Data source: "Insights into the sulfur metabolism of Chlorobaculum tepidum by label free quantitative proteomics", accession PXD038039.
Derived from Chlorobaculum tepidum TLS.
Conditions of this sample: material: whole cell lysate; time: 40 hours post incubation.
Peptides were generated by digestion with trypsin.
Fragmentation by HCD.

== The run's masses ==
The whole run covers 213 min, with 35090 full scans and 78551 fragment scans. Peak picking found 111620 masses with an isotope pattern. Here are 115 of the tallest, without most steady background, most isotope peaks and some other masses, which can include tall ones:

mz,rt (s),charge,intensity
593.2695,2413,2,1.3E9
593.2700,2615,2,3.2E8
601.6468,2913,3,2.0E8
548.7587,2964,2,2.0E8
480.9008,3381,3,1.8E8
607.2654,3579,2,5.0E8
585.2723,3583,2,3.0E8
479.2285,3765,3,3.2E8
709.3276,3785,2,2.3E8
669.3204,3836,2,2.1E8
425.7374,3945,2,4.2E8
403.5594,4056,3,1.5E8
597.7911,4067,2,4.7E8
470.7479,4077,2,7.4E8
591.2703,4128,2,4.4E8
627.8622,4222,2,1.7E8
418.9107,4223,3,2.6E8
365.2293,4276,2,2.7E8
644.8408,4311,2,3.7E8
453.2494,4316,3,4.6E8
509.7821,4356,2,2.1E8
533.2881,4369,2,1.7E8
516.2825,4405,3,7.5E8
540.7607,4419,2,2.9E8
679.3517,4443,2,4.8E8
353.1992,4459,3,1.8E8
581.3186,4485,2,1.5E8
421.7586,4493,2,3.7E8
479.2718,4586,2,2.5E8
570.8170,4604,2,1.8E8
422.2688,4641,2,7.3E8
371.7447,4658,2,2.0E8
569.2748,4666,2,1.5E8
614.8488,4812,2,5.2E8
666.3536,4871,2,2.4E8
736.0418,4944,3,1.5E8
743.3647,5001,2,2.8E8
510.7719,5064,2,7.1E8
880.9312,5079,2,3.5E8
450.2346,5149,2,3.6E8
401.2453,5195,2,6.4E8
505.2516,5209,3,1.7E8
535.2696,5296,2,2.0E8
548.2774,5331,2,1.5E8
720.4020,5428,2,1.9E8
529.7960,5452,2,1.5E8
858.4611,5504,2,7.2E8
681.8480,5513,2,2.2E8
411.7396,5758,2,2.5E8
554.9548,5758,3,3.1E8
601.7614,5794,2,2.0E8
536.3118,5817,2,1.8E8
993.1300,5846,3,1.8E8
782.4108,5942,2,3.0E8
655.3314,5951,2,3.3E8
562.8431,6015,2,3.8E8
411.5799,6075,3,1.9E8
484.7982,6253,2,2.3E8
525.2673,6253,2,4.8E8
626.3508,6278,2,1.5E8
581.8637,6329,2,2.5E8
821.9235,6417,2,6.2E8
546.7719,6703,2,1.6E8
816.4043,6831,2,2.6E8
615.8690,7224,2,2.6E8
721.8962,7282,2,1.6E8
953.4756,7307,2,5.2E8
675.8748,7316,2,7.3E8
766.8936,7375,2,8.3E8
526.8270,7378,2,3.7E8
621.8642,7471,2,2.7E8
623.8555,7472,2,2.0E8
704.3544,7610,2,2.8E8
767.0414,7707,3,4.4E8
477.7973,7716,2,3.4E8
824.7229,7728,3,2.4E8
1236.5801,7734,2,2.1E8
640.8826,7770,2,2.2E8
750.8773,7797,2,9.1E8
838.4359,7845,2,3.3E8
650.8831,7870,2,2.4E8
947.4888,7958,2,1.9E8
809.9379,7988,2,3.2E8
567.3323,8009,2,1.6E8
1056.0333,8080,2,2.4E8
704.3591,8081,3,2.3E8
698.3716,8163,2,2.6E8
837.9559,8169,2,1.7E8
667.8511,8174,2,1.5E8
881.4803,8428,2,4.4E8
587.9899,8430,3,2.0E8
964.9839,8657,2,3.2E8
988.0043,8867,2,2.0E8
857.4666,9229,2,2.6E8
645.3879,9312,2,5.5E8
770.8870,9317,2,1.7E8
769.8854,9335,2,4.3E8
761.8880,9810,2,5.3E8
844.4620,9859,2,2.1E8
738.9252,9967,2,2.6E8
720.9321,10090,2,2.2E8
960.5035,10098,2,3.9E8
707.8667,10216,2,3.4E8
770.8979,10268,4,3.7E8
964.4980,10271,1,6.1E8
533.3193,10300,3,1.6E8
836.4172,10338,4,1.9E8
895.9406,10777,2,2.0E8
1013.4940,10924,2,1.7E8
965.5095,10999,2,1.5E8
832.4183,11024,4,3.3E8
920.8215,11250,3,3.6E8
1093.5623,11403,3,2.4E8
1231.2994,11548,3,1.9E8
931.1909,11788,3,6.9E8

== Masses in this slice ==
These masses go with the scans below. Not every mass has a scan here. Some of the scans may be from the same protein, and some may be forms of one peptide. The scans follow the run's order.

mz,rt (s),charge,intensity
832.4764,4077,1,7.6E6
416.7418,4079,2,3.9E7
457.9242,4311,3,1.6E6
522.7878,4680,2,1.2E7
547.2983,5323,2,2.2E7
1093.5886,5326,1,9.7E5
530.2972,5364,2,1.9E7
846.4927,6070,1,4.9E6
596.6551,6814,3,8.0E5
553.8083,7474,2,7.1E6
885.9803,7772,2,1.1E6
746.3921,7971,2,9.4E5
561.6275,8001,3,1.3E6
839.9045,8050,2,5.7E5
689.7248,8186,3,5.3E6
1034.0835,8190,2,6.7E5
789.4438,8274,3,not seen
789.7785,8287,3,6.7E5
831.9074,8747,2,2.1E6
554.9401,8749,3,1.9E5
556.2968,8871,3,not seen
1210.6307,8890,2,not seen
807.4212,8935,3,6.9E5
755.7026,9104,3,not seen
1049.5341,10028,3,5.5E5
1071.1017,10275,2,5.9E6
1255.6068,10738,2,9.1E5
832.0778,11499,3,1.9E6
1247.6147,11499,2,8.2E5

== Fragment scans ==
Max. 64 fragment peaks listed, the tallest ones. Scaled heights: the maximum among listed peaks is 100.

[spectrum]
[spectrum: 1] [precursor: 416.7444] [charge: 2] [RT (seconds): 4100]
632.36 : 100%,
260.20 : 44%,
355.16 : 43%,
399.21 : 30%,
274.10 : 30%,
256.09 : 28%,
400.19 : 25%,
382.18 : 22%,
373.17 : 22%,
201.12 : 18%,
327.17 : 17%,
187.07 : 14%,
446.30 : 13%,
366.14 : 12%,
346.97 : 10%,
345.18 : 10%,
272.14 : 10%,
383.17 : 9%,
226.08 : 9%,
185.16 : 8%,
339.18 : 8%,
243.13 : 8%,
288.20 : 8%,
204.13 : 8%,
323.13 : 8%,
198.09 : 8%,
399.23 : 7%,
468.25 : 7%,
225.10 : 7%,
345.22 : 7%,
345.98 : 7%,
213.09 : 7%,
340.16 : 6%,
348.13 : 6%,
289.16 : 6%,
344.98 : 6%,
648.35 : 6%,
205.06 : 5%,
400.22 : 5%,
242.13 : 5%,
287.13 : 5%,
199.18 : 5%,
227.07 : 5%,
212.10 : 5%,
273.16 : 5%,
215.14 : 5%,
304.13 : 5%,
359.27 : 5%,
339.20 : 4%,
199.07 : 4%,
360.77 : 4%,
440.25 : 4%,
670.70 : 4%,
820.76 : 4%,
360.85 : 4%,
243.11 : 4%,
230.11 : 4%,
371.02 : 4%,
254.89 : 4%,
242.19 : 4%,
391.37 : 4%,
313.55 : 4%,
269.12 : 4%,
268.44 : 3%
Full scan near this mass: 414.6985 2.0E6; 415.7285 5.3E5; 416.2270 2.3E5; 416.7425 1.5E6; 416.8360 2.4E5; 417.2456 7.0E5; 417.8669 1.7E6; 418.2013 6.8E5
What each peak is: 260.20 (y2 +IK); 359.27 (y3 +V); 446.30 (y4 +S); 632.36 (y6 +GE); 201.12 (b2 +SL); 242.19 (y2-H2O); 215.14 (y4-NH3^2); 256.09 (int. GES-H2O); 274.10 (int. GES); 373.17 (int. GESV)
Best candidate: SLGESVIK
Estimated probability: 90%
Protein: Signal recognition particle protein (ffh, Q8KD87)

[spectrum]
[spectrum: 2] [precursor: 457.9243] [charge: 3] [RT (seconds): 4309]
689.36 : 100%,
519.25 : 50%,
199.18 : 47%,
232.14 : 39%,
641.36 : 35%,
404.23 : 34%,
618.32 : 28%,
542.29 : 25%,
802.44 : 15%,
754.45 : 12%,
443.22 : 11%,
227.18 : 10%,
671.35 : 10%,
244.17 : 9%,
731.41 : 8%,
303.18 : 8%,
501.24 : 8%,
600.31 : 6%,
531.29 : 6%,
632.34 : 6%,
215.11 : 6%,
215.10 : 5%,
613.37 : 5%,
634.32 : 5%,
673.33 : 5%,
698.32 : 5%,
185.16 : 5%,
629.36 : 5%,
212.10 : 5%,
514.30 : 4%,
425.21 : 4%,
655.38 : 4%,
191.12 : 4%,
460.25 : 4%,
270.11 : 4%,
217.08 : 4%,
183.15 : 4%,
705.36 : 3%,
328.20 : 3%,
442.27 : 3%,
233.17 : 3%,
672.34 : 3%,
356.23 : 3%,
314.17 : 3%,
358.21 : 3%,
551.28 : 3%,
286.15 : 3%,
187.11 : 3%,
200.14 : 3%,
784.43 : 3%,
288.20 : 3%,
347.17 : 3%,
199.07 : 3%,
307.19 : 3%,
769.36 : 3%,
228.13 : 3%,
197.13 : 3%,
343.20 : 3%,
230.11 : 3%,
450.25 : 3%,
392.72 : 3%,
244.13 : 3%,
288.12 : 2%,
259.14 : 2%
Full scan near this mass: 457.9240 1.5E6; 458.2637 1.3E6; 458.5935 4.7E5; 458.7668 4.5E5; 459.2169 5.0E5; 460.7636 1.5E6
What each peak is: 232.14 (y2 +GR); 303.18 (y3 +A); 404.23 (y4 +T); 519.25 (y5 +D); 618.32 (y6 +V); 731.41 (y7 +I); 328.20 (b4); 443.22 (b5 +D); 542.29 (b6 +V); 641.36 (b7 +V); 754.45 (b8 +I); 215.11 (y2-NH3); 286.15 (y3-NH3); 501.24 (y5-H2O); 600.31 (y6-H2O); 425.21 (b5-H2O); 514.30 (a6); 613.37 (a7); 187.11 (int. DV-CO); 199.07 (int. DT-H2O); 200.14 (int. AK); 212.10 (int. TAG-H2O); 215.10 (int. DV); 217.08 (int. DT); 230.11 (int. TAG); 244.13 (int. KD); 270.11 (int. DTA-H2O); 288.12 (int. DTA); 314.17 (int. DVV); 343.20 (int. KDV); 442.27 (int. KDVV)
Best candidate: AGAKDVVIVDTAGR
Estimated probability: 99%
Protein: Signal recognition particle protein (ffh, Q8KD87)

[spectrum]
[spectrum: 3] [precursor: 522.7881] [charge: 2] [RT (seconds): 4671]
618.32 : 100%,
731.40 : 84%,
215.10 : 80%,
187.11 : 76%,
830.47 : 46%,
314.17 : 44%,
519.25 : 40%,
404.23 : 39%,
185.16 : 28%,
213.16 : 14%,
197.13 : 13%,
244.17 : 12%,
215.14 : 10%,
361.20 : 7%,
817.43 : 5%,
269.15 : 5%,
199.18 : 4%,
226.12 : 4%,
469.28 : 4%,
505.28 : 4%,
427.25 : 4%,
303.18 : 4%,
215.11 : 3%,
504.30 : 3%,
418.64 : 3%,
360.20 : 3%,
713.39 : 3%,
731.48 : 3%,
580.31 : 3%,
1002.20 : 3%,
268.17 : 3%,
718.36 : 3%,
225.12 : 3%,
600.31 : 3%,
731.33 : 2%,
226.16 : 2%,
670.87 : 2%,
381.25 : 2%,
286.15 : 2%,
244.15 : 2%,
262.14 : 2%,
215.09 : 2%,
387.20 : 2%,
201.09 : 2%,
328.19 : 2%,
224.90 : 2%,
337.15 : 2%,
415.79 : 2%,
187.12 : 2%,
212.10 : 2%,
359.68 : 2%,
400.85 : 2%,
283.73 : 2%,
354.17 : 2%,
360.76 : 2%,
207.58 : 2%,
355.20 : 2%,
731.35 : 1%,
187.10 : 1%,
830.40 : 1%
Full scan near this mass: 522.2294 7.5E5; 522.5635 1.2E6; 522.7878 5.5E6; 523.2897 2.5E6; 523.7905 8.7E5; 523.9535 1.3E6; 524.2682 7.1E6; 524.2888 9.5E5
What each peak is: 303.18 (y3 +AGR); 404.23 (y4 +T); 519.25 (y5 +D); 618.32 (y6 +V); 731.40 (y7 +I); 830.47 (y8 +V); 215.10 (b2 +DV); 314.17 (b3 +V); 427.25 (b4 +I); 215.11 (y2-NH3); 286.15 (y3-NH3); 387.20 (y4-NH3); 600.31 (y6-H2O); 713.39 (y7-H2O); 187.11 (a2); 185.16 (int. VI-CO); 213.16 (int. VI); 328.19 (int. IVD)
Best candidate: DVVIVDTAGR
Estimated probability: 50%
Other contenders: DVVLVDTAGR - 50%
These differ only by I and L, which have the same mass.
Protein: Signal recognition particle protein (ffh, Q8KD87)

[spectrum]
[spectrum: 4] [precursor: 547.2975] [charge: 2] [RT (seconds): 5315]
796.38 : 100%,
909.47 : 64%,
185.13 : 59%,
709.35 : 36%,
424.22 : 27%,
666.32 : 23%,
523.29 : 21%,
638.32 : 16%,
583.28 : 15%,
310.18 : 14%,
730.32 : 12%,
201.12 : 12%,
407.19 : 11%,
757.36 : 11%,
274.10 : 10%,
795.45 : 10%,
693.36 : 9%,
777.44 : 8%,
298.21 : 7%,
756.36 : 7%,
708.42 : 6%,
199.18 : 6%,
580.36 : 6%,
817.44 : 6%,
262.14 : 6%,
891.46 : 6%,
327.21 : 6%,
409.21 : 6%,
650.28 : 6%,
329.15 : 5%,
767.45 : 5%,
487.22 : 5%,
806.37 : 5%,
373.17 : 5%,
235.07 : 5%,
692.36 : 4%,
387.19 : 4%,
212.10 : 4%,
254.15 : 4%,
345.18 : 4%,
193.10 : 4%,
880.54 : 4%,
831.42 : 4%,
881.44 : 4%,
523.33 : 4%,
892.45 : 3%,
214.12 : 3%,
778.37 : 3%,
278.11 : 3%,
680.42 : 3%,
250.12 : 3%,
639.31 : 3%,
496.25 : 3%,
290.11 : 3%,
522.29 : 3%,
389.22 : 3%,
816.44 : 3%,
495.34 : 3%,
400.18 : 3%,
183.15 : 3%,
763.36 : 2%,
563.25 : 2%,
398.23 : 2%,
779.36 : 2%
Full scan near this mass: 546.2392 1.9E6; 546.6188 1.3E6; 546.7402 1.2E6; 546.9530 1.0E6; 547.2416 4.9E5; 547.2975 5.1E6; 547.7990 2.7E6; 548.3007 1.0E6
What each peak is: 310.18 (y2 +YK); 424.22 (y3 +N); 523.29 (y4 +V); 638.32 (y5 +D); 709.35 (y6 +A); 796.38 (y7 +S); 909.47 (y8 +L); 185.13 (b2 +AL); 298.21 (b3 +L); 407.19 (y3-NH3); 778.37 (y7-H2O); 779.36 (y7-NH3); 891.46 (y8-H2O); 892.45 (y8-NH3); 201.12 (int. LS); 214.12 (int. VN); 250.12 (int. NY-CO); 274.10 (int. SAD); 278.11 (int. NY); 329.15 (int. DVN); 373.17 (int. SADV); 387.19 (int. LSAD); 400.18 (int. ADVN)
Best candidate: ALLSADVNYK
Estimated probability: 99%
Protein: Signal recognition particle protein (ffh, Q8KD87)
Another precursor seems to contribute: GLRPVGQSIM[Oxidation]SSSFR, 3+, precursor 546.62. Ions: 327.21 (b3); 496.25 (y4); 523.33 (b5); 580.36 (b6); 583.28 (y5); 708.42 (b7); 730.32 (y6); 795.45 (b8)

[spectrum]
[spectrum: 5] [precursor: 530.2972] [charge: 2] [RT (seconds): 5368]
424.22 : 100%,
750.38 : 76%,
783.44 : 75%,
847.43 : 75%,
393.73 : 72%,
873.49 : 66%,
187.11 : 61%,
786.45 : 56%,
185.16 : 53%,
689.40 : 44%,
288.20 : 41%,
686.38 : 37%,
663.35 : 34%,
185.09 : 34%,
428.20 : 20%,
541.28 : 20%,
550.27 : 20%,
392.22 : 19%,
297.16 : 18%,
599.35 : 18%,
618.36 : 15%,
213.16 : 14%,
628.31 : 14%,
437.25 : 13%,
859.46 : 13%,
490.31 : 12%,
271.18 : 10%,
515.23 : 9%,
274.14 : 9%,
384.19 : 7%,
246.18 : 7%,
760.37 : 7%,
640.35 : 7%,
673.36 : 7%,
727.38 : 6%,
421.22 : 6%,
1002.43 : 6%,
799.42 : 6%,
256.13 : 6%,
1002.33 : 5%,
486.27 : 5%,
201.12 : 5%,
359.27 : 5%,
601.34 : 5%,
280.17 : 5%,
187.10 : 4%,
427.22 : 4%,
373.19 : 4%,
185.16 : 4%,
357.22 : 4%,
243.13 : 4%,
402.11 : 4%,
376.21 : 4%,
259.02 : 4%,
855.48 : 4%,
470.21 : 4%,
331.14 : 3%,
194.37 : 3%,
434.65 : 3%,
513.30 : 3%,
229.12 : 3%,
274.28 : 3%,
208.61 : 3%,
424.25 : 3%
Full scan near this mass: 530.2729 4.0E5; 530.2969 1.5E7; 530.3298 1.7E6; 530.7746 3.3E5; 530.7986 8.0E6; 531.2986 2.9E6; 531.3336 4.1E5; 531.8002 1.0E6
What each peak is: 246.18 (y2 +VK); 359.27 (y3 +I); 490.31 (y4 +M); 618.36 (y5 +Q); 689.40 (y6 +A); 786.45 (y7 +P); 393.73 (y7^2); 873.49 (y8 +S); 437.25 (y8^2); 187.11 (b2 +SV); 274.14 (b3 +S); 601.34 (y5-NH3); 855.48 (y8-H2O); 256.13 (b3-H2O); 424.22 (b5-H2O); 297.16 (int. PAQ); 331.14 (int. AQM); 373.19 (int. QMI); 384.19 (int. SPAQ); 428.20 (int. PAQM); 541.28 (int. PAQMI); 640.35 (int. PAQMIV)
Best candidate: SVSPAQMIVK
Estimated probability: 99%
Protein: Signal recognition particle protein (ffh, Q8KD87)
Another precursor seems to contribute: IVPSLEM[Oxidation]VR, 2+, precursor 530.30. Ions: 213.16 (b2); 421.22 (y3); 550.27 (y4); 663.35 (y5); 750.38 (y6); 847.43 (y7)

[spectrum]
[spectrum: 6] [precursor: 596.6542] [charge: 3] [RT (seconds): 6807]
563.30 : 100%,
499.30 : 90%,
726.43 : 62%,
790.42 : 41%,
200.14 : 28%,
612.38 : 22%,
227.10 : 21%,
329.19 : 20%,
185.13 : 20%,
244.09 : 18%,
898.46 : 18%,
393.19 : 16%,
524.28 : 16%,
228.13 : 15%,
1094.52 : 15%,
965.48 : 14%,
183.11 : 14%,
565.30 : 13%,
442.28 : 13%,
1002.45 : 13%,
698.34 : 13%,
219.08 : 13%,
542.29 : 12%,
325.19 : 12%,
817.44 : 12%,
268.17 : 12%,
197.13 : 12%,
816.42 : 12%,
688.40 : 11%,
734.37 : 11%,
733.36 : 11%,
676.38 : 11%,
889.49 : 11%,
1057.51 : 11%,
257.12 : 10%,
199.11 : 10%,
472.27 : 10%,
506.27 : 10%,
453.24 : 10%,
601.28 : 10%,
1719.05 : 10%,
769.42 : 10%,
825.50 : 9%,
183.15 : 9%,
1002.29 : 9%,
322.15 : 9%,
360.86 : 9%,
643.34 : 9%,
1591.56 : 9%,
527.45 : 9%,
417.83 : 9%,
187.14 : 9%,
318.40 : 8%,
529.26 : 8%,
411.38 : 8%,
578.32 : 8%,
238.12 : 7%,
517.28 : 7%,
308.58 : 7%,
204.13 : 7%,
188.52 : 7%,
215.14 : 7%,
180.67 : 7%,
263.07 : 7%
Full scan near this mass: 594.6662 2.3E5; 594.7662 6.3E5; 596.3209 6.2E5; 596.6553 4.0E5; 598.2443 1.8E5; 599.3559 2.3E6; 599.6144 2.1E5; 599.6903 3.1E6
What each peak is: 322.15 (y2 +M[Oxidation]R); 393.19 (y3 +A); 506.27 (y4 +I); 563.30 (y5 +G); 676.38 (y6 +I); 790.42 (y7 +N); 889.49 (y8 +V); 185.13 (b2 +LA); 542.29 (b6); 769.42 (b8 +IN); 898.46 (b9 +E); 329.19 (y3-CH4SO); 442.28 (y4-CH4SO); 499.30 (y5-CH4SO); 612.38 (y6-CH4SO); 726.43 (y7-CH4SO); 825.50 (y8-CH4SO); 524.28 (b6-H2O); 257.12 (int. AGQ)
Best candidate: LAGQATINEVNIGIAM[Oxidation]R selected as M+1
Estimated probability: 99%
Protein: Signal recognition particle protein (ffh, Q8KD87)

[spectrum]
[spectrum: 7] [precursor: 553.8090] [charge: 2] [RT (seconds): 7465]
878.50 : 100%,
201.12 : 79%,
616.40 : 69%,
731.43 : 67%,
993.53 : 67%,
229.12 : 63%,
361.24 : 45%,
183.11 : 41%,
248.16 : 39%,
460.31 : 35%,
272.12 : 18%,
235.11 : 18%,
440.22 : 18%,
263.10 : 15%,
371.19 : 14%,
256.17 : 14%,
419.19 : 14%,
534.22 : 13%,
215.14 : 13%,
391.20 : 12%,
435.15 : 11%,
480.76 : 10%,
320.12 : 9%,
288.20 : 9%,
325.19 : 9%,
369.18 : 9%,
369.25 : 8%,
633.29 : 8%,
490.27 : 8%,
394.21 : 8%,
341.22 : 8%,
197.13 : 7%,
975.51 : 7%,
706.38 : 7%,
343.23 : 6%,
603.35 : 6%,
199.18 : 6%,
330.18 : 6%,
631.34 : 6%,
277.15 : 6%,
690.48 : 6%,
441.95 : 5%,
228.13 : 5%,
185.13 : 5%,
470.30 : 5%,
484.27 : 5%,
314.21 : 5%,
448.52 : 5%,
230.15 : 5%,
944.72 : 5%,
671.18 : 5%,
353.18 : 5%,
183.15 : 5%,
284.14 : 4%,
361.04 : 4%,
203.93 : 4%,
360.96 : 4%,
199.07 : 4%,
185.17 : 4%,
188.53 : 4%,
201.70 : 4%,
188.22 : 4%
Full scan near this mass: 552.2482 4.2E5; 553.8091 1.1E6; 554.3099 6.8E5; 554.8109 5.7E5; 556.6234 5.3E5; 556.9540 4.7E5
What each peak is: 248.16 (y2 +TK); 361.24 (y3 +L); 460.31 (y4 +V); 616.40 (y6 +GV); 731.43 (y7 +D); 878.50 (y8 +F); 993.53 (y9 +D); 229.12 (b2 +LD); 230.15 (y2-H2O); 343.23 (y3-H2O); 975.51 (y9-H2O); 201.12 (a2); 197.13 (int. LT-H2O); 215.14 (int. LT); 235.11 (int. DF-CO); 256.17 (int. GVV); 263.10 (int. DF); 272.12 (int. DGV); 314.21 (int. VLT); 320.12 (int. FDG); 369.25 (int. GVVL); 371.19 (int. DGVV); 419.19 (int. FDGV); 435.15 (int. DFDG)
Best candidate: LDFDGVVLTK
Estimated probability: 99%
Protein: Signal recognition particle protein (ffh, Q8KD87)

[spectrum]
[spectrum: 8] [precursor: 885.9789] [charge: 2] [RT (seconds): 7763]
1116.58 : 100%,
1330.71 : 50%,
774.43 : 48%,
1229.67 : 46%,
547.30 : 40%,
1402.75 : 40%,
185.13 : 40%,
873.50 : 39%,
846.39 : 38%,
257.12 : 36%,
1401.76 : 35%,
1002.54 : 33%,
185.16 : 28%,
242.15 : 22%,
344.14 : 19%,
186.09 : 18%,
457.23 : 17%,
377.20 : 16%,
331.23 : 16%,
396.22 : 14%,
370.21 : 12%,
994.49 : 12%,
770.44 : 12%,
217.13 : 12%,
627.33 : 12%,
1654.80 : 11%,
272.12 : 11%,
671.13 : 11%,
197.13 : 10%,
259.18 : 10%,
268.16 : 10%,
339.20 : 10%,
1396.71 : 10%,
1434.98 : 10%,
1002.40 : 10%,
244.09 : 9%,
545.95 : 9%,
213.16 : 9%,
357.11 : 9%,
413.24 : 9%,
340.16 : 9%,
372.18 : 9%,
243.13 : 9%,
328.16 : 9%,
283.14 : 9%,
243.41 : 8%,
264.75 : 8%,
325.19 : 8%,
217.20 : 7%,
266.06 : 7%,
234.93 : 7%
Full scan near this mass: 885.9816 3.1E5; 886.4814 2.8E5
What each peak is: 377.20 (y3 +AMR); 547.30 (y5 +GI); 774.43 (y7 +NI); 873.50 (y8 +V); 1002.54 (y9 +E); 1116.58 (y10 +N); 1229.67 (y11 +I); 1330.71 (y12 +T); 1401.76 (y13 +A); 185.13 (b2 +LA); 242.15 (b3 +G); 370.21 (b4 +Q); 186.09 (int. GQ); 244.09 (int. NE); 257.12 (int. AGQ); 328.16 (int. AGQA); 1402.75 (y13 iso1)
Best candidate: LAGQATINEVNIGIAMR
Estimated probability: 99%
Protein: Signal recognition particle protein (ffh, Q8KD87)

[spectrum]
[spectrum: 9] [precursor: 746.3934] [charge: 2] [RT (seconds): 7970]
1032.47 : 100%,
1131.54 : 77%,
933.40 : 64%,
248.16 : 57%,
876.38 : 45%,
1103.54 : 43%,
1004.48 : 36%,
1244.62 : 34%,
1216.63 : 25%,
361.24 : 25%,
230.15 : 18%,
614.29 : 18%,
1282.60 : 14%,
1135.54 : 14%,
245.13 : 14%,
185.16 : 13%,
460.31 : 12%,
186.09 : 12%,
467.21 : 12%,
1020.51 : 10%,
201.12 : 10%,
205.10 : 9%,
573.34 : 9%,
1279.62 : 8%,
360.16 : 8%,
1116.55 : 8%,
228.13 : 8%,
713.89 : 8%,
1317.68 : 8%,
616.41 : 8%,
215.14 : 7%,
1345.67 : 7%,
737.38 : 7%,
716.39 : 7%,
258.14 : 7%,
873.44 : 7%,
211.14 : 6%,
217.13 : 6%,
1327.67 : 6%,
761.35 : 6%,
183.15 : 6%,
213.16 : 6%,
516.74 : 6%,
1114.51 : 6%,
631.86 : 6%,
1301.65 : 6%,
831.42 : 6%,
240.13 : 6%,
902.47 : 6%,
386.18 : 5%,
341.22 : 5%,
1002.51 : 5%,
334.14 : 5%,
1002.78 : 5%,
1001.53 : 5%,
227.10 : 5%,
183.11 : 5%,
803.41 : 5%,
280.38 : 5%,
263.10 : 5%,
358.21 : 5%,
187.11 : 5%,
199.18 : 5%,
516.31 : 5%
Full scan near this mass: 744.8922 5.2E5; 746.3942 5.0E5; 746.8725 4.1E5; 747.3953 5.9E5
Compared with scan 7, the neutral mass is about 385.17 Da heavier. Shared peaks include scan 7's y2, y3, y4 and y6. Shifted by that mass: that scan's b2 to 614.29 (b5 here).
What each peak is: 248.16 (y2 +TK); 361.24 (y3 +L); 460.31 (y4 +V); 616.41 (y6 +GV); 631.86 (y11^2); 386.18 (b3 +NDR); 614.29 (b5 +LD); 761.35 (b6 +F); 876.38 (b7 +D); 933.40 (b8 +G); 467.21 (b8^2); 1032.47 (b9 +V); 516.74 (b9^2); 1131.54 (b10 +V); 1244.62 (b11 +L); 1345.67 (b12 +T); 230.15 (y2-H2O); 1114.51 (b10-NH3); 1327.67 (b12-H2O); 1004.48 (a9); 1103.54 (a10); 1216.63 (a11); 1317.68 (a12); 737.38 (parent-H2O^2); 185.16 (int. VL-CO); 213.16 (int. VL); 215.14 (int. LT); 263.10 (int. DF)
Best candidate: NDRLDFDGVVLTK
Estimated probability: 99%
Protein: Signal recognition particle protein (ffh, Q8KD87)

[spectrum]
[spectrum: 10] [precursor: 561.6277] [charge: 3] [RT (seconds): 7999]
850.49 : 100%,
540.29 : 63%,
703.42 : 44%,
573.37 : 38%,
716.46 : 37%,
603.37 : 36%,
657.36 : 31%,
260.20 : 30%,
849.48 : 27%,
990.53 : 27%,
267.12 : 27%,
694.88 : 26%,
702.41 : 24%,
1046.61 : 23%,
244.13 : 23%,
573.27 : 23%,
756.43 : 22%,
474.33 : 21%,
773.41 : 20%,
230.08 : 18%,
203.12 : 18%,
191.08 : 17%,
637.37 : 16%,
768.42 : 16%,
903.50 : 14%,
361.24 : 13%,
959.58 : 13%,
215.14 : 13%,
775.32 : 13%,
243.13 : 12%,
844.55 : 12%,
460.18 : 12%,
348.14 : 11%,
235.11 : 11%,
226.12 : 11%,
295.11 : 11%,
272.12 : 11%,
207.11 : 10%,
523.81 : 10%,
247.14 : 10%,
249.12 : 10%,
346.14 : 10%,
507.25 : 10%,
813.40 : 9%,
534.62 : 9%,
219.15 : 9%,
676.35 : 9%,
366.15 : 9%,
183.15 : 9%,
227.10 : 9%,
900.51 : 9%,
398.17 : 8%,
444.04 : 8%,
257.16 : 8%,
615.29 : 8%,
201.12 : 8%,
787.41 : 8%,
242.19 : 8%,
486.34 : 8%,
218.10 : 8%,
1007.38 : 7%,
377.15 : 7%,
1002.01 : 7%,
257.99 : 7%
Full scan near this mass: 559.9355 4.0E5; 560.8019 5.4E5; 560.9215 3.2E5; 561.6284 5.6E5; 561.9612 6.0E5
What each peak is: 260.20 (y2 +LK); 361.24 (y3 +T); 474.33 (y4 +L); 603.37 (y5 +E); 716.46 (y6 +L); 844.55 (y7 +K); 959.58 (y8 +D); 1046.61 (y9 +S); 523.81 (y9^2); 637.37 (y11^2 +NL); 694.88 (y12^2 +D); 768.42 (y13^2 +F); 295.11 (b2 +M[Oxidation]F); 242.19 (y2-H2O); 346.14 (b3-CH4SO); 460.18 (b4-CH4SO); 775.32 (b7-CH4SO); 267.12 (a2); 540.29 (parent-CH4SO^3); 377.15 (int. FDN)
Best candidate: M[Oxidation]FDNLSDKLELTLK
Estimated probability: 99%
Protein: Signal recognition particle protein (ffh, Q8KD87)

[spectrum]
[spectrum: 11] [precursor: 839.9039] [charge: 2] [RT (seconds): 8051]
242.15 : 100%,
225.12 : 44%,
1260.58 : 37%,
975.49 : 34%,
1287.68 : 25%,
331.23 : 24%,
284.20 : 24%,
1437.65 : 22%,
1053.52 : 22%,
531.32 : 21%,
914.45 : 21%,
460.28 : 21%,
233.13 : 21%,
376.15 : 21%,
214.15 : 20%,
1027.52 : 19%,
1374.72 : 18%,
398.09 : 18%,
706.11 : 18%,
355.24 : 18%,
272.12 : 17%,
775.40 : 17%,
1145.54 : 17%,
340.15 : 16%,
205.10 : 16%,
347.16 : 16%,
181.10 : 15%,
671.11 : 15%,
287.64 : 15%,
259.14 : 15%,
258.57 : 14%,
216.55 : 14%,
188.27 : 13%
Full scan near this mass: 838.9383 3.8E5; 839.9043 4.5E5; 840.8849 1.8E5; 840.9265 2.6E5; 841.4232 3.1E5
What each peak is: 331.23 (y3 +ALK); 460.28 (y4 +E); 531.32 (y5 +A); 1437.65 (y13); 242.15 (b2 +LQ); 355.24 (b3 +I); 1260.58 (y12-CH4SO); 225.12 (b2-NH3); 214.15 (a2); 272.12 (int. AEA)
Best candidate: LQIDEAM[Oxidation]MAEAEALK
Estimated probability: 55%
Other contenders: LQIDEAMM[Oxidation]AEAEALK - 35%
Localization is not certain.
Protein: Signal recognition particle protein (ffh, Q8KD87)

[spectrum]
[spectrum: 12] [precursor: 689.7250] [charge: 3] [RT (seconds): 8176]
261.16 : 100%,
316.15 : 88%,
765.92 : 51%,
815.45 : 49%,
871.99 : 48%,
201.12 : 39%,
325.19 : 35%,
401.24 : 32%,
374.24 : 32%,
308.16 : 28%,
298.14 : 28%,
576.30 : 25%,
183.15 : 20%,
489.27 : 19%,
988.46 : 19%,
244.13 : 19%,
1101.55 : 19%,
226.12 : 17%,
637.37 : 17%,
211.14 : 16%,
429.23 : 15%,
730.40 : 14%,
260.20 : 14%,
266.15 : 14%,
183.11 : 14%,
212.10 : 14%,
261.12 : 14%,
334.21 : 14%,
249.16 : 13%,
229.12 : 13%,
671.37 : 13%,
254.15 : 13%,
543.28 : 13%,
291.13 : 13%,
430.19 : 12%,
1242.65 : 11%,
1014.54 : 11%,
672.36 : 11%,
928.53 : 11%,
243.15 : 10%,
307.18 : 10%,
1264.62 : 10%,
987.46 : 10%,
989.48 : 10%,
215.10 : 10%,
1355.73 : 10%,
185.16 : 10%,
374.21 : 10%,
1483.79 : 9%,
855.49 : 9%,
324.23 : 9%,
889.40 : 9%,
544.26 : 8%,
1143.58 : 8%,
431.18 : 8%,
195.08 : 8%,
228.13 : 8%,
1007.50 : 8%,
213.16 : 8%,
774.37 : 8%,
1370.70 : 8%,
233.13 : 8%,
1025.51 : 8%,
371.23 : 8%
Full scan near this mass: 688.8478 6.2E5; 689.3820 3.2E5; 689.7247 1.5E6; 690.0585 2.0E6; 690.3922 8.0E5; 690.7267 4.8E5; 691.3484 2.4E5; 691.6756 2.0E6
What each peak is: 260.20 (y2 +LK); 855.49 (y8); 637.37 (y11^2 +VYR); 730.40 (y13^2 +AD); 765.92 (y14^2 +A); 815.45 (y15^2 +V); 871.99 (y16^2 +L); 928.53 (y17^2 +I); 212.10 (b2 +NP); 325.19 (b3 +I); 371.23 (y3-NH3); 195.08 (b2-NH3); 307.18 (b3-H2O); 308.16 (b3-NH3); 324.23 (int. PIL)
Best candidate: NPILVAADVYRPAAVEQLK
Estimated probability: 90%
Protein: Signal recognition particle protein (ffh, Q8KD87)

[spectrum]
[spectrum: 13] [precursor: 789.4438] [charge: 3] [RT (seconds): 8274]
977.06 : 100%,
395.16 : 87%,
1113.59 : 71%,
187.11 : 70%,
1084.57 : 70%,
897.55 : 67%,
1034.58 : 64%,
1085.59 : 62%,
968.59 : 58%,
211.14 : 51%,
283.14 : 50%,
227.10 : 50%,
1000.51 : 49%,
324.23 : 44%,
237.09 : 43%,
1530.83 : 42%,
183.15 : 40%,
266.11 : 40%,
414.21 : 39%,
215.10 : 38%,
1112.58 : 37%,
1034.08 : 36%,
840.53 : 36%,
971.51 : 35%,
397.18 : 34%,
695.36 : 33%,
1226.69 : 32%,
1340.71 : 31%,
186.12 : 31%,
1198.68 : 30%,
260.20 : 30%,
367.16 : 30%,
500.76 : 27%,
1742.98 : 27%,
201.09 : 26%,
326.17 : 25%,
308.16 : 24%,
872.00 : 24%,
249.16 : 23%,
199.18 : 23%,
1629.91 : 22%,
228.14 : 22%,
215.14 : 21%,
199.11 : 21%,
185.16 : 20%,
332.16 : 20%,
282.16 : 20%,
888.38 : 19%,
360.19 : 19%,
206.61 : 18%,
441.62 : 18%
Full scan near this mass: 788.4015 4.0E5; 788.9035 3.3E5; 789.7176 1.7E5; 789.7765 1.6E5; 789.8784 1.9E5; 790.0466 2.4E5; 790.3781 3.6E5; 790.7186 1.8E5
What each peak is: 260.20 (y2 +LK); 1530.83 (y14); 1742.98 (y16 +LV); 872.00 (y16^2); 977.06 (y18^2 +PI); 1034.08 (y19^2 +N); 414.21 (b4); 282.16 (b3-H2O); 283.14 (b3-NH3); 397.18 (b4-NH3); 324.23 (int. PIL); 1034.58 (y19^2 iso1)
Best candidate: NGKNPILVAADVYRPAAVEQLK
Estimated probability: 90%
Protein: Signal recognition particle protein (ffh, Q8KD87)

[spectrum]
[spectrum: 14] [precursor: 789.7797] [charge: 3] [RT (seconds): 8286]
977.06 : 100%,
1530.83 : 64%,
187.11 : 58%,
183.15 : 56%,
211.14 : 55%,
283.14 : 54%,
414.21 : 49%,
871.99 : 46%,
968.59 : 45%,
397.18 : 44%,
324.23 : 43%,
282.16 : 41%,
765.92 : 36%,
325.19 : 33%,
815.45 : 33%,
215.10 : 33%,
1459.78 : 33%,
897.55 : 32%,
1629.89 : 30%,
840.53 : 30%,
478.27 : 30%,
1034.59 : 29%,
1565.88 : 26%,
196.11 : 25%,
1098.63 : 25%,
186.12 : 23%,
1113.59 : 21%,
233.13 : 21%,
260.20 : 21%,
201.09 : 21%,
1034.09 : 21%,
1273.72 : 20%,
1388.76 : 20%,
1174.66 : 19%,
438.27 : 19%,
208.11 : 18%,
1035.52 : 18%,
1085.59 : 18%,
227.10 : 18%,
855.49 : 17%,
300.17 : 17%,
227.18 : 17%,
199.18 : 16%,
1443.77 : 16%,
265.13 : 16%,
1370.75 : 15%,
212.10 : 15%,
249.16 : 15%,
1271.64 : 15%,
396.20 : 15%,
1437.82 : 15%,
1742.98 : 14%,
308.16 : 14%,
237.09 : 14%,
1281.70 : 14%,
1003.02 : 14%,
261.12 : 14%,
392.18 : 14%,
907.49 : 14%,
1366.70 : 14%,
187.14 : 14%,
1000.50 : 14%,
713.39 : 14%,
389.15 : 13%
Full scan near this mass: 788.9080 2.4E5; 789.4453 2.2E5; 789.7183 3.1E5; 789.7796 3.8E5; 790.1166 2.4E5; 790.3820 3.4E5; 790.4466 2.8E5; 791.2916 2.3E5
What each peak is: 260.20 (y2 +LK); 855.49 (y8); 1174.66 (y10 +YR); 1273.72 (y11 +V); 1388.76 (y12 +D); 1459.78 (y13 +A); 1530.83 (y14 +A); 765.92 (y14^2); 1629.89 (y15 +V); 815.45 (y15^2); 1742.98 (y16 +L); 871.99 (y16^2); 977.06 (y18^2 +PI); 1034.09 (y19^2 +N); 300.17 (b3 +NGK); 414.21 (b4 +N); 1370.75 (y12-H2O); 282.16 (b3-H2O); 283.14 (b3-NH3); 396.20 (b4-H2O); 397.18 (b4-NH3); 183.15 (int. PI-CO); 186.12 (int. GK); 187.11 (int. DV-CO); 199.18 (int. IL-CO); 211.14 (int. PI); 212.10 (int. NP); 215.10 (int. DV); 227.18 (int. IL); 324.23 (int. PIL); 325.19 (int. NPI); 438.27 (int. NPIL); 1034.59 (y19^2 iso1)
Best candidate: NGKNPILVAADVYRPAAVEQLK selected as M+1
Estimated probability: 99%
Protein: Signal recognition particle protein (ffh, Q8KD87)

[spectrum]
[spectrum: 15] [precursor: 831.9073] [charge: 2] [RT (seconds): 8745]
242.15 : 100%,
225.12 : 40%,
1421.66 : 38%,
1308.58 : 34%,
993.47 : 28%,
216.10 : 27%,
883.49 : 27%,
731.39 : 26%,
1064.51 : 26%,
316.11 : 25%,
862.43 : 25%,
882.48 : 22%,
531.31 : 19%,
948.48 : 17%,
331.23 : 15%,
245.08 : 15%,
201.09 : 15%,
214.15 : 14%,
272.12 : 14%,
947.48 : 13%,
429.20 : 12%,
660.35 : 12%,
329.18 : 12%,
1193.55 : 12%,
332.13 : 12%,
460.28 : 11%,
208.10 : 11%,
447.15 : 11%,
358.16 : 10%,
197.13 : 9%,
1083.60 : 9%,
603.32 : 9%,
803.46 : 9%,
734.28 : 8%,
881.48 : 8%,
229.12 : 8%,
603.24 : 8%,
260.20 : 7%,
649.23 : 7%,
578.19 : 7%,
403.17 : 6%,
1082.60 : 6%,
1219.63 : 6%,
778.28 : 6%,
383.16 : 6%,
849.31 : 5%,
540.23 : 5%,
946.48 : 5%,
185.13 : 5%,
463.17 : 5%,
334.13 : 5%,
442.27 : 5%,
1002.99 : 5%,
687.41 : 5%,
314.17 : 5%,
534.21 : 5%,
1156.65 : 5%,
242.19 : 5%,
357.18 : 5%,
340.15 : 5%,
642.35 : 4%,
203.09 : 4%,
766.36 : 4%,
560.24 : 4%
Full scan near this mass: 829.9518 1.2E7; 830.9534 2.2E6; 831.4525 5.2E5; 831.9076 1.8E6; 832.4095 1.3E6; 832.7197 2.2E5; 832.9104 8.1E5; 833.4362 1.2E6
What each peak is: 260.20 (y2 +LK); 331.23 (y3 +A); 460.28 (y4 +E); 531.31 (y5 +A); 660.35 (y6 +E); 731.39 (y7 +A); 862.43 (y8 +M); 993.47 (y9 +M); 1064.51 (y10 +A); 1193.55 (y11 +E); 1308.58 (y12 +D); 1421.66 (y13 +I); 242.15 (b2 +LQ); 242.19 (y2-H2O); 442.27 (y4-H2O); 642.35 (y6-H2O); 766.36 (y14-H2O^2); 225.12 (b2-NH3); 214.15 (a2); 185.13 (int. AL); 201.09 (int. EA); 203.09 (int. AM); 229.12 (int. ID); 245.08 (int. DE); 272.12 (int. AEA); 314.17 (int. EAL); 316.11 (int. DEA); 332.13 (int. EAM); 334.13 (int. AMM); 340.15 (int. IDE-H2O); 357.18 (int. QID); 358.16 (int. IDE); 403.17 (int. MAEA); 429.20 (int. IDEA); 447.15 (int. DEAM); 463.17 (int. EAMM)
Best candidate: LQIDEAMMAEAEALK
Estimated probability: 99%
Protein: Signal recognition particle protein (ffh, Q8KD87)

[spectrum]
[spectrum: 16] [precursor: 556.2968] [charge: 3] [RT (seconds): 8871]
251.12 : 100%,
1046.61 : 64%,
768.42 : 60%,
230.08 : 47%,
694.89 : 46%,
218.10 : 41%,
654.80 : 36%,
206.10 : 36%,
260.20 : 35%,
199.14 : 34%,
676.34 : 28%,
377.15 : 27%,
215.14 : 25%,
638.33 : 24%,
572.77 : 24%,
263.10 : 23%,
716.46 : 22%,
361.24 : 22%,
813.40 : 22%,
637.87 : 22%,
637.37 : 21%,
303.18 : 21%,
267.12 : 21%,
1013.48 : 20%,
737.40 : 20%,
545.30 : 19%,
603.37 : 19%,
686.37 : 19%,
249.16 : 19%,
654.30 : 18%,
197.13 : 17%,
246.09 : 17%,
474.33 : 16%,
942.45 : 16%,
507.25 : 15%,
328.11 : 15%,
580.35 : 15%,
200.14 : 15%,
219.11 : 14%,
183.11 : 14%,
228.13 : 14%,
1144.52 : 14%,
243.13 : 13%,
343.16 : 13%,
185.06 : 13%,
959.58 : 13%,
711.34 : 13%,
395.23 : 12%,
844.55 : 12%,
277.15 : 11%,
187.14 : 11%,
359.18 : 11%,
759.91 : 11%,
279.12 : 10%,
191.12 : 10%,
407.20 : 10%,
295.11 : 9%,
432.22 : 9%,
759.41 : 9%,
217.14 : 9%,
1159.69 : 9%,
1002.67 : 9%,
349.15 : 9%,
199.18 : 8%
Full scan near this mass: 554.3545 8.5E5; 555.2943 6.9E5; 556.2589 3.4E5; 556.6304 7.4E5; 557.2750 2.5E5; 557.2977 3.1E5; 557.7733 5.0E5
Compared with scan 10, the neutral mass is about 15.99 Da lighter. Shared peaks include that scan's y5, y6, y7, y8, y9, y11^2, y12^2 and y13^2. Moved by the same mass: scan 10's b2 to 279.12.
What each peak is: 260.20 (y2 +LK); 361.24 (y3 +T); 474.33 (y4 +L); 603.37 (y5 +E); 716.46 (y6 +L); 844.55 (y7 +K); 959.58 (y8 +D); 1046.61 (y9 +S); 1159.69 (y10 +L); 580.35 (y10^2); 637.37 (y11^2 +N); 694.89 (y12^2 +D); 768.42 (y13^2 +F); 279.12 (b2 +MF); 686.37 (y12-NH3^2); 759.41 (y13-H2O^2); 759.91 (y13-NH3^2); 251.12 (a2); 343.16 (int. DNL); 377.15 (int. FDN); 637.87 (y11^2 iso1)
Best candidate: MFDNLSDKLELTLK
Estimated probability: 99%
Protein: Signal recognition particle protein (ffh, Q8KD87)

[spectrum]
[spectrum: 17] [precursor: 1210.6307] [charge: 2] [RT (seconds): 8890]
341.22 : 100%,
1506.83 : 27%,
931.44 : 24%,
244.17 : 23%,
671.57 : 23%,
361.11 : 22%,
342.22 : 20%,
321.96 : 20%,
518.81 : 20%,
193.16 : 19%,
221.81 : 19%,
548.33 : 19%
What each peak is: 244.17 (y2 +PK); 341.22 (y3 +P); 1506.83 (y14)
Best candidate: IVNDELTEIMGGQNQPLNLPPK
Estimated probability: 60%
Protein: Signal recognition particle protein (ffh, Q8KD87), if the peptide is right

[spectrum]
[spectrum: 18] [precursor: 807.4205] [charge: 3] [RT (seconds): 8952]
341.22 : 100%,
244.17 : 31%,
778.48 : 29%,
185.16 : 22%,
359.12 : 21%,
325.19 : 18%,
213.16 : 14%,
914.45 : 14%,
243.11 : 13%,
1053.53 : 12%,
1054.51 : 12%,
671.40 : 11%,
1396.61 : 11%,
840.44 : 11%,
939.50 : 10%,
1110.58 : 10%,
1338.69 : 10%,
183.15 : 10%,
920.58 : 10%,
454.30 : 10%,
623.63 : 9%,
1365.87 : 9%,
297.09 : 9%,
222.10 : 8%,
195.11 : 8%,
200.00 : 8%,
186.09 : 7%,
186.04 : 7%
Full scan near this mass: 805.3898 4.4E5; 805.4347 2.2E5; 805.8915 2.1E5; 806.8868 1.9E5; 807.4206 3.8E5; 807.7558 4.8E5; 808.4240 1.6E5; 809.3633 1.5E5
What each peak is: 244.17 (y2 +PK); 341.22 (y3 +P); 454.30 (y4 +L); 778.48 (y7 +PLN); 213.16 (b2 +IV); 914.45 (b8); 185.16 (a2); 186.09 (int. GQ); 195.11 (int. PP); 243.11 (int. QN); 325.19 (int. PLN); 359.12 (int. NDE)
Best candidate: IVNDELTEIMGGQNQPLNLPPK
Estimated probability: 90%
Protein: Signal recognition particle protein (ffh, Q8KD87)

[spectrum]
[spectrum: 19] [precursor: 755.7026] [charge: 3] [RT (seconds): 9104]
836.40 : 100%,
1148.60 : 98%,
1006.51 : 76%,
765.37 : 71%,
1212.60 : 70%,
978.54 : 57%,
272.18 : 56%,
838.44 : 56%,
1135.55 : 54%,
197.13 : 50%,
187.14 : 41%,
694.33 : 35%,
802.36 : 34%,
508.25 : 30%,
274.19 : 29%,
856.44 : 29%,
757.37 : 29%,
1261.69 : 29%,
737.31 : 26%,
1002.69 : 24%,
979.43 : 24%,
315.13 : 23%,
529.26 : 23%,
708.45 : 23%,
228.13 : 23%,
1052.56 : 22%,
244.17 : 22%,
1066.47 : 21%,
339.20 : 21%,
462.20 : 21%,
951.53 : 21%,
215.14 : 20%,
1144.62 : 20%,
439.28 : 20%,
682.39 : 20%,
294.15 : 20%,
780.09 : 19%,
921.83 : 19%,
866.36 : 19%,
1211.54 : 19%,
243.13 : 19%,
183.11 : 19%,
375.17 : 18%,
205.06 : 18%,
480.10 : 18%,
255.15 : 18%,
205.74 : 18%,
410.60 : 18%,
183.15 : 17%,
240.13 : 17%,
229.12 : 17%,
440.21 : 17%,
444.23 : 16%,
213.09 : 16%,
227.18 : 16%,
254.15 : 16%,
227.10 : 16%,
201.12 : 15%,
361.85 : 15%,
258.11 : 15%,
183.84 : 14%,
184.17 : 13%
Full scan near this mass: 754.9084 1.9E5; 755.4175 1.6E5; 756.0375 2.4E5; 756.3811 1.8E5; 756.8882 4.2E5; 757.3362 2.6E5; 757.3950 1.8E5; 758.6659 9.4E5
What each peak is: 294.15 (y2 +M[Oxidation]K); 737.31 (y6); 866.36 (y7 +E); 979.43 (y8 +I); 1066.47 (y9 +S); 215.14 (b2 +TL); 529.26 (b5 +GEQ); 757.37 (b7 +ID); 856.44 (b8 +V); 1052.56 (b10 +PV); 462.20 (y4-H2O); 802.36 (y7-CH4SO); 197.13 (b2-H2O); 254.15 (b3-H2O); 838.44 (b8-H2O); 187.14 (a2); 244.17 (a3); 315.13 (int. GEQ)
Best candidate: TLGEQIDVPVFSIEEQDAM[Oxidation]K
Estimated probability: 99%
Protein: Signal recognition particle protein (ffh, Q8KD87)

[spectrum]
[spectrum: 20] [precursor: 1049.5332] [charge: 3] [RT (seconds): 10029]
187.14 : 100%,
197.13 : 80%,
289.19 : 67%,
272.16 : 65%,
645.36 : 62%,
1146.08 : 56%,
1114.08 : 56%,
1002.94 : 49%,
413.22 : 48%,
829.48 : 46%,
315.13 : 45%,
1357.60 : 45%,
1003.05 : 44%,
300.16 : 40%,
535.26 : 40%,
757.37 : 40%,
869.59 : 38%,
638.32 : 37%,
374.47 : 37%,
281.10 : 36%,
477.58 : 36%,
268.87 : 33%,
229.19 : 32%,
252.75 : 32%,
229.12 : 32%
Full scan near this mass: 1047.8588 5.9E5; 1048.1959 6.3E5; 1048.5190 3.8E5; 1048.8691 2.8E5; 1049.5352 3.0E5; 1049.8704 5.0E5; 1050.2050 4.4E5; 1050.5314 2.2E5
What each peak is: 289.19 (y3 +AAK); 645.36 (y7); 829.48 (y9 +AL); 1146.08 (y22^2); 272.16 (b3 +TLG); 757.37 (b7); 1114.08 (y22-CH4SO^2); 197.13 (b2-H2O); 187.14 (a2); 229.12 (int. ID); 300.16 (int. LGE); 315.13 (int. GEQ)
Best candidate: TLGEQIDVPVFSIEEQDAM[Oxidation]KAALGGLEAAK
Estimated probability: 60%
Protein: Signal recognition particle protein (ffh, Q8KD87), if the peptide is right

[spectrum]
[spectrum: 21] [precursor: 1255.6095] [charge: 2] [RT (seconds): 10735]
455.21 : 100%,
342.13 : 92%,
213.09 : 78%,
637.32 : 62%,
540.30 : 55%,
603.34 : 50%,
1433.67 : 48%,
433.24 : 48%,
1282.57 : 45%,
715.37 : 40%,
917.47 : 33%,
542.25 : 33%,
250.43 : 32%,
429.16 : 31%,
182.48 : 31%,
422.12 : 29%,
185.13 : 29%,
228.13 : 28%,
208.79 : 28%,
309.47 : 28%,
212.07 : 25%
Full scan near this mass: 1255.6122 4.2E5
What each peak is: 433.24 (y4); 603.34 (y6 +AV); 917.47 (y9 +GQE); 1282.57 (y12 +SMM[Oxidation]); 542.25 (b5); 637.32 (b6-H2O); 342.13 (int. PDE); 429.16 (int. SPDE); 455.21 (int. PDEL)
Best candidate: LSPDELLFVVDSMM[Oxidation]GQEAVNTAK
Estimated probability: 35%
Other contenders: LSPDELLFVVDSM[Oxidation]MGQEAVNTAK - 25%
Localization is not certain.
Protein: Signal recognition particle protein (ffh, Q8KD87), if the peptide is right

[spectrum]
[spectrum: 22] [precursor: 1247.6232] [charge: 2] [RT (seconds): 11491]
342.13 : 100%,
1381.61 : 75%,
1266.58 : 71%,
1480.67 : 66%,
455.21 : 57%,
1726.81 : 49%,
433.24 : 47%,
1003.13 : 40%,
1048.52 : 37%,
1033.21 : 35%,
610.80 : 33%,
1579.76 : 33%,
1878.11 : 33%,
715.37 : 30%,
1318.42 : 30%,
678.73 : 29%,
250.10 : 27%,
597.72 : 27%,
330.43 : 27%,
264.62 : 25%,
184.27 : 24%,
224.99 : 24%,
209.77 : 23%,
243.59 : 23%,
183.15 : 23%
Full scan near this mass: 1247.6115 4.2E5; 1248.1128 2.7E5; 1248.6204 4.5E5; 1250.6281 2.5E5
What each peak is: 433.24 (y4); 1048.52 (y10); 1266.58 (y12 +SM); 1381.61 (y13 +D); 1480.67 (y14 +V); 1579.76 (y15 +V); 1726.81 (y16 +F); 715.37 (y7-NH3); 342.13 (int. PDE); 455.21 (int. PDEL)
Best candidate: LSPDELLFVVDSMMGQEAVNTAK
Estimated probability: 90%
Protein: Signal recognition particle protein (ffh, Q8KD87)

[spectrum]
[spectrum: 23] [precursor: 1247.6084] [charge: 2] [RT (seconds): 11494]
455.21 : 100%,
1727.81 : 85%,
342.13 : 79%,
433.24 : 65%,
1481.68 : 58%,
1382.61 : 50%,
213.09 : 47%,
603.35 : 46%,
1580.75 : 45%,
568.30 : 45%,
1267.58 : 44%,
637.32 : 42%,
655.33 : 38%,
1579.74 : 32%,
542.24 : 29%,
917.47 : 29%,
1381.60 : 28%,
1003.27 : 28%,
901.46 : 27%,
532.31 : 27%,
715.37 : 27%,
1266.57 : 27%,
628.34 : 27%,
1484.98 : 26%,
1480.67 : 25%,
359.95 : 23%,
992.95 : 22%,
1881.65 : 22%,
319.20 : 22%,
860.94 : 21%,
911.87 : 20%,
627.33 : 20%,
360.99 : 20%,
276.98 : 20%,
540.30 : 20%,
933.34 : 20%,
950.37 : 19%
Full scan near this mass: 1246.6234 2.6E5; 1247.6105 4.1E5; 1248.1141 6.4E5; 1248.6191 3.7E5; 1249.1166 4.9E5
Same precursor as scan 22 and at about the same time. The peaks in common include scan 22's y4, y12, y13, y14 and y15.
What each peak is: 319.20 (y3 +TAK); 433.24 (y4 +N); 532.31 (y5 +V); 603.35 (y6 +A); 917.47 (y9 +GQE); 1266.57 (y12 +SMM); 1381.60 (y13 +D); 1480.67 (y14 +V); 1579.74 (y15 +V); 542.24 (b5); 655.33 (b6 +L); 715.37 (y7-NH3); 637.32 (b6-H2O); 627.33 (a6); 342.13 (int. PDE); 455.21 (int. PDEL); 568.30 (int. PDELL); 1580.75 (y15 iso1)
Best candidate: LSPDELLFVVDSMMGQEAVNTAK
Estimated probability: 99%
Protein: Signal recognition particle protein (ffh, Q8KD87)

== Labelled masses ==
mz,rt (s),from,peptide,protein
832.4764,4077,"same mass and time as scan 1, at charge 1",SLGESVIK,ffh
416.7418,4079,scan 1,SLGESVIK,ffh
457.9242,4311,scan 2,AGAKDVVIVDTAGR,ffh
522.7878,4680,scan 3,DVVIVDTAGR (I or L uncertain),ffh
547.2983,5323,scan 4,ALLSADVNYK,ffh
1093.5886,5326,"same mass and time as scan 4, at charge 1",ALLSADVNYK,ffh
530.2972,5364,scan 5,SVSPAQMIVK,ffh
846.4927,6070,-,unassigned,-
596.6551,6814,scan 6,LAGQATINEVNIGIAM[Oxidation]R selected as M+1,ffh
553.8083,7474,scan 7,LDFDGVVLTK,ffh
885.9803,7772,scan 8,LAGQATINEVNIGIAMR,ffh
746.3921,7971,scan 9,NDRLDFDGVVLTK,ffh
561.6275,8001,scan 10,M[Oxidation]FDNLSDKLELTLK,ffh
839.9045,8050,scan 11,LQIDEAM[Oxidation]MAEAEALK (site uncertain),ffh
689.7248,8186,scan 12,NPILVAADVYRPAAVEQLK,ffh
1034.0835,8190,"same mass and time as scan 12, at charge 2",NPILVAADVYRPAAVEQLK,ffh
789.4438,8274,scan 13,NGKNPILVAADVYRPAAVEQLK,ffh
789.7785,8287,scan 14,NGKNPILVAADVYRPAAVEQLK selected as M+1,ffh
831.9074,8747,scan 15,LQIDEAMMAEAEALK,ffh
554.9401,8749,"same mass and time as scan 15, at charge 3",LQIDEAMMAEAEALK,ffh
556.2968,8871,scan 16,MFDNLSDKLELTLK,ffh
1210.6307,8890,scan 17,IVNDELTEIMGGQNQPLNLPPK (uncertain),"ffh, if the peptide is right"
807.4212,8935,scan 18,IVNDELTEIMGGQNQPLNLPPK,ffh
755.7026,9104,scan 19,TLGEQIDVPVFSIEEQDAM[Oxidation]K,ffh
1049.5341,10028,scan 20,TLGEQIDVPVFSIEEQDAM[Oxidation]KAALGGLEAAK (uncertain),"ffh, if the peptide is right"
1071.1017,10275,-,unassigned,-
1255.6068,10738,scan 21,LSPDELLFVVDSMM[Oxidation]GQEAVNTAK (only a guess),"ffh, if the peptide is right"
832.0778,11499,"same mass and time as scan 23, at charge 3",LSPDELLFVVDSMMGQEAVNTAK,ffh
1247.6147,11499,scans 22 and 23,LSPDELLFVVDSMMGQEAVNTAK,ffh

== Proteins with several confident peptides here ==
- Scans 1, 2, 3, 4, 5, 6, 7, 8, 9, 10, 11, 12, 13, 14, 15, 16, 18, 19, 22 and 23: 15 peptides of Signal recognition particle protein (ffh, Q8KD87). These scans cover residues 1-14, 16-32, 37-46, 59-98, 128-169, 180-208, 211-233 and 236-248 of its 449 residues. Scans 17, 20 and 21 may belong here too.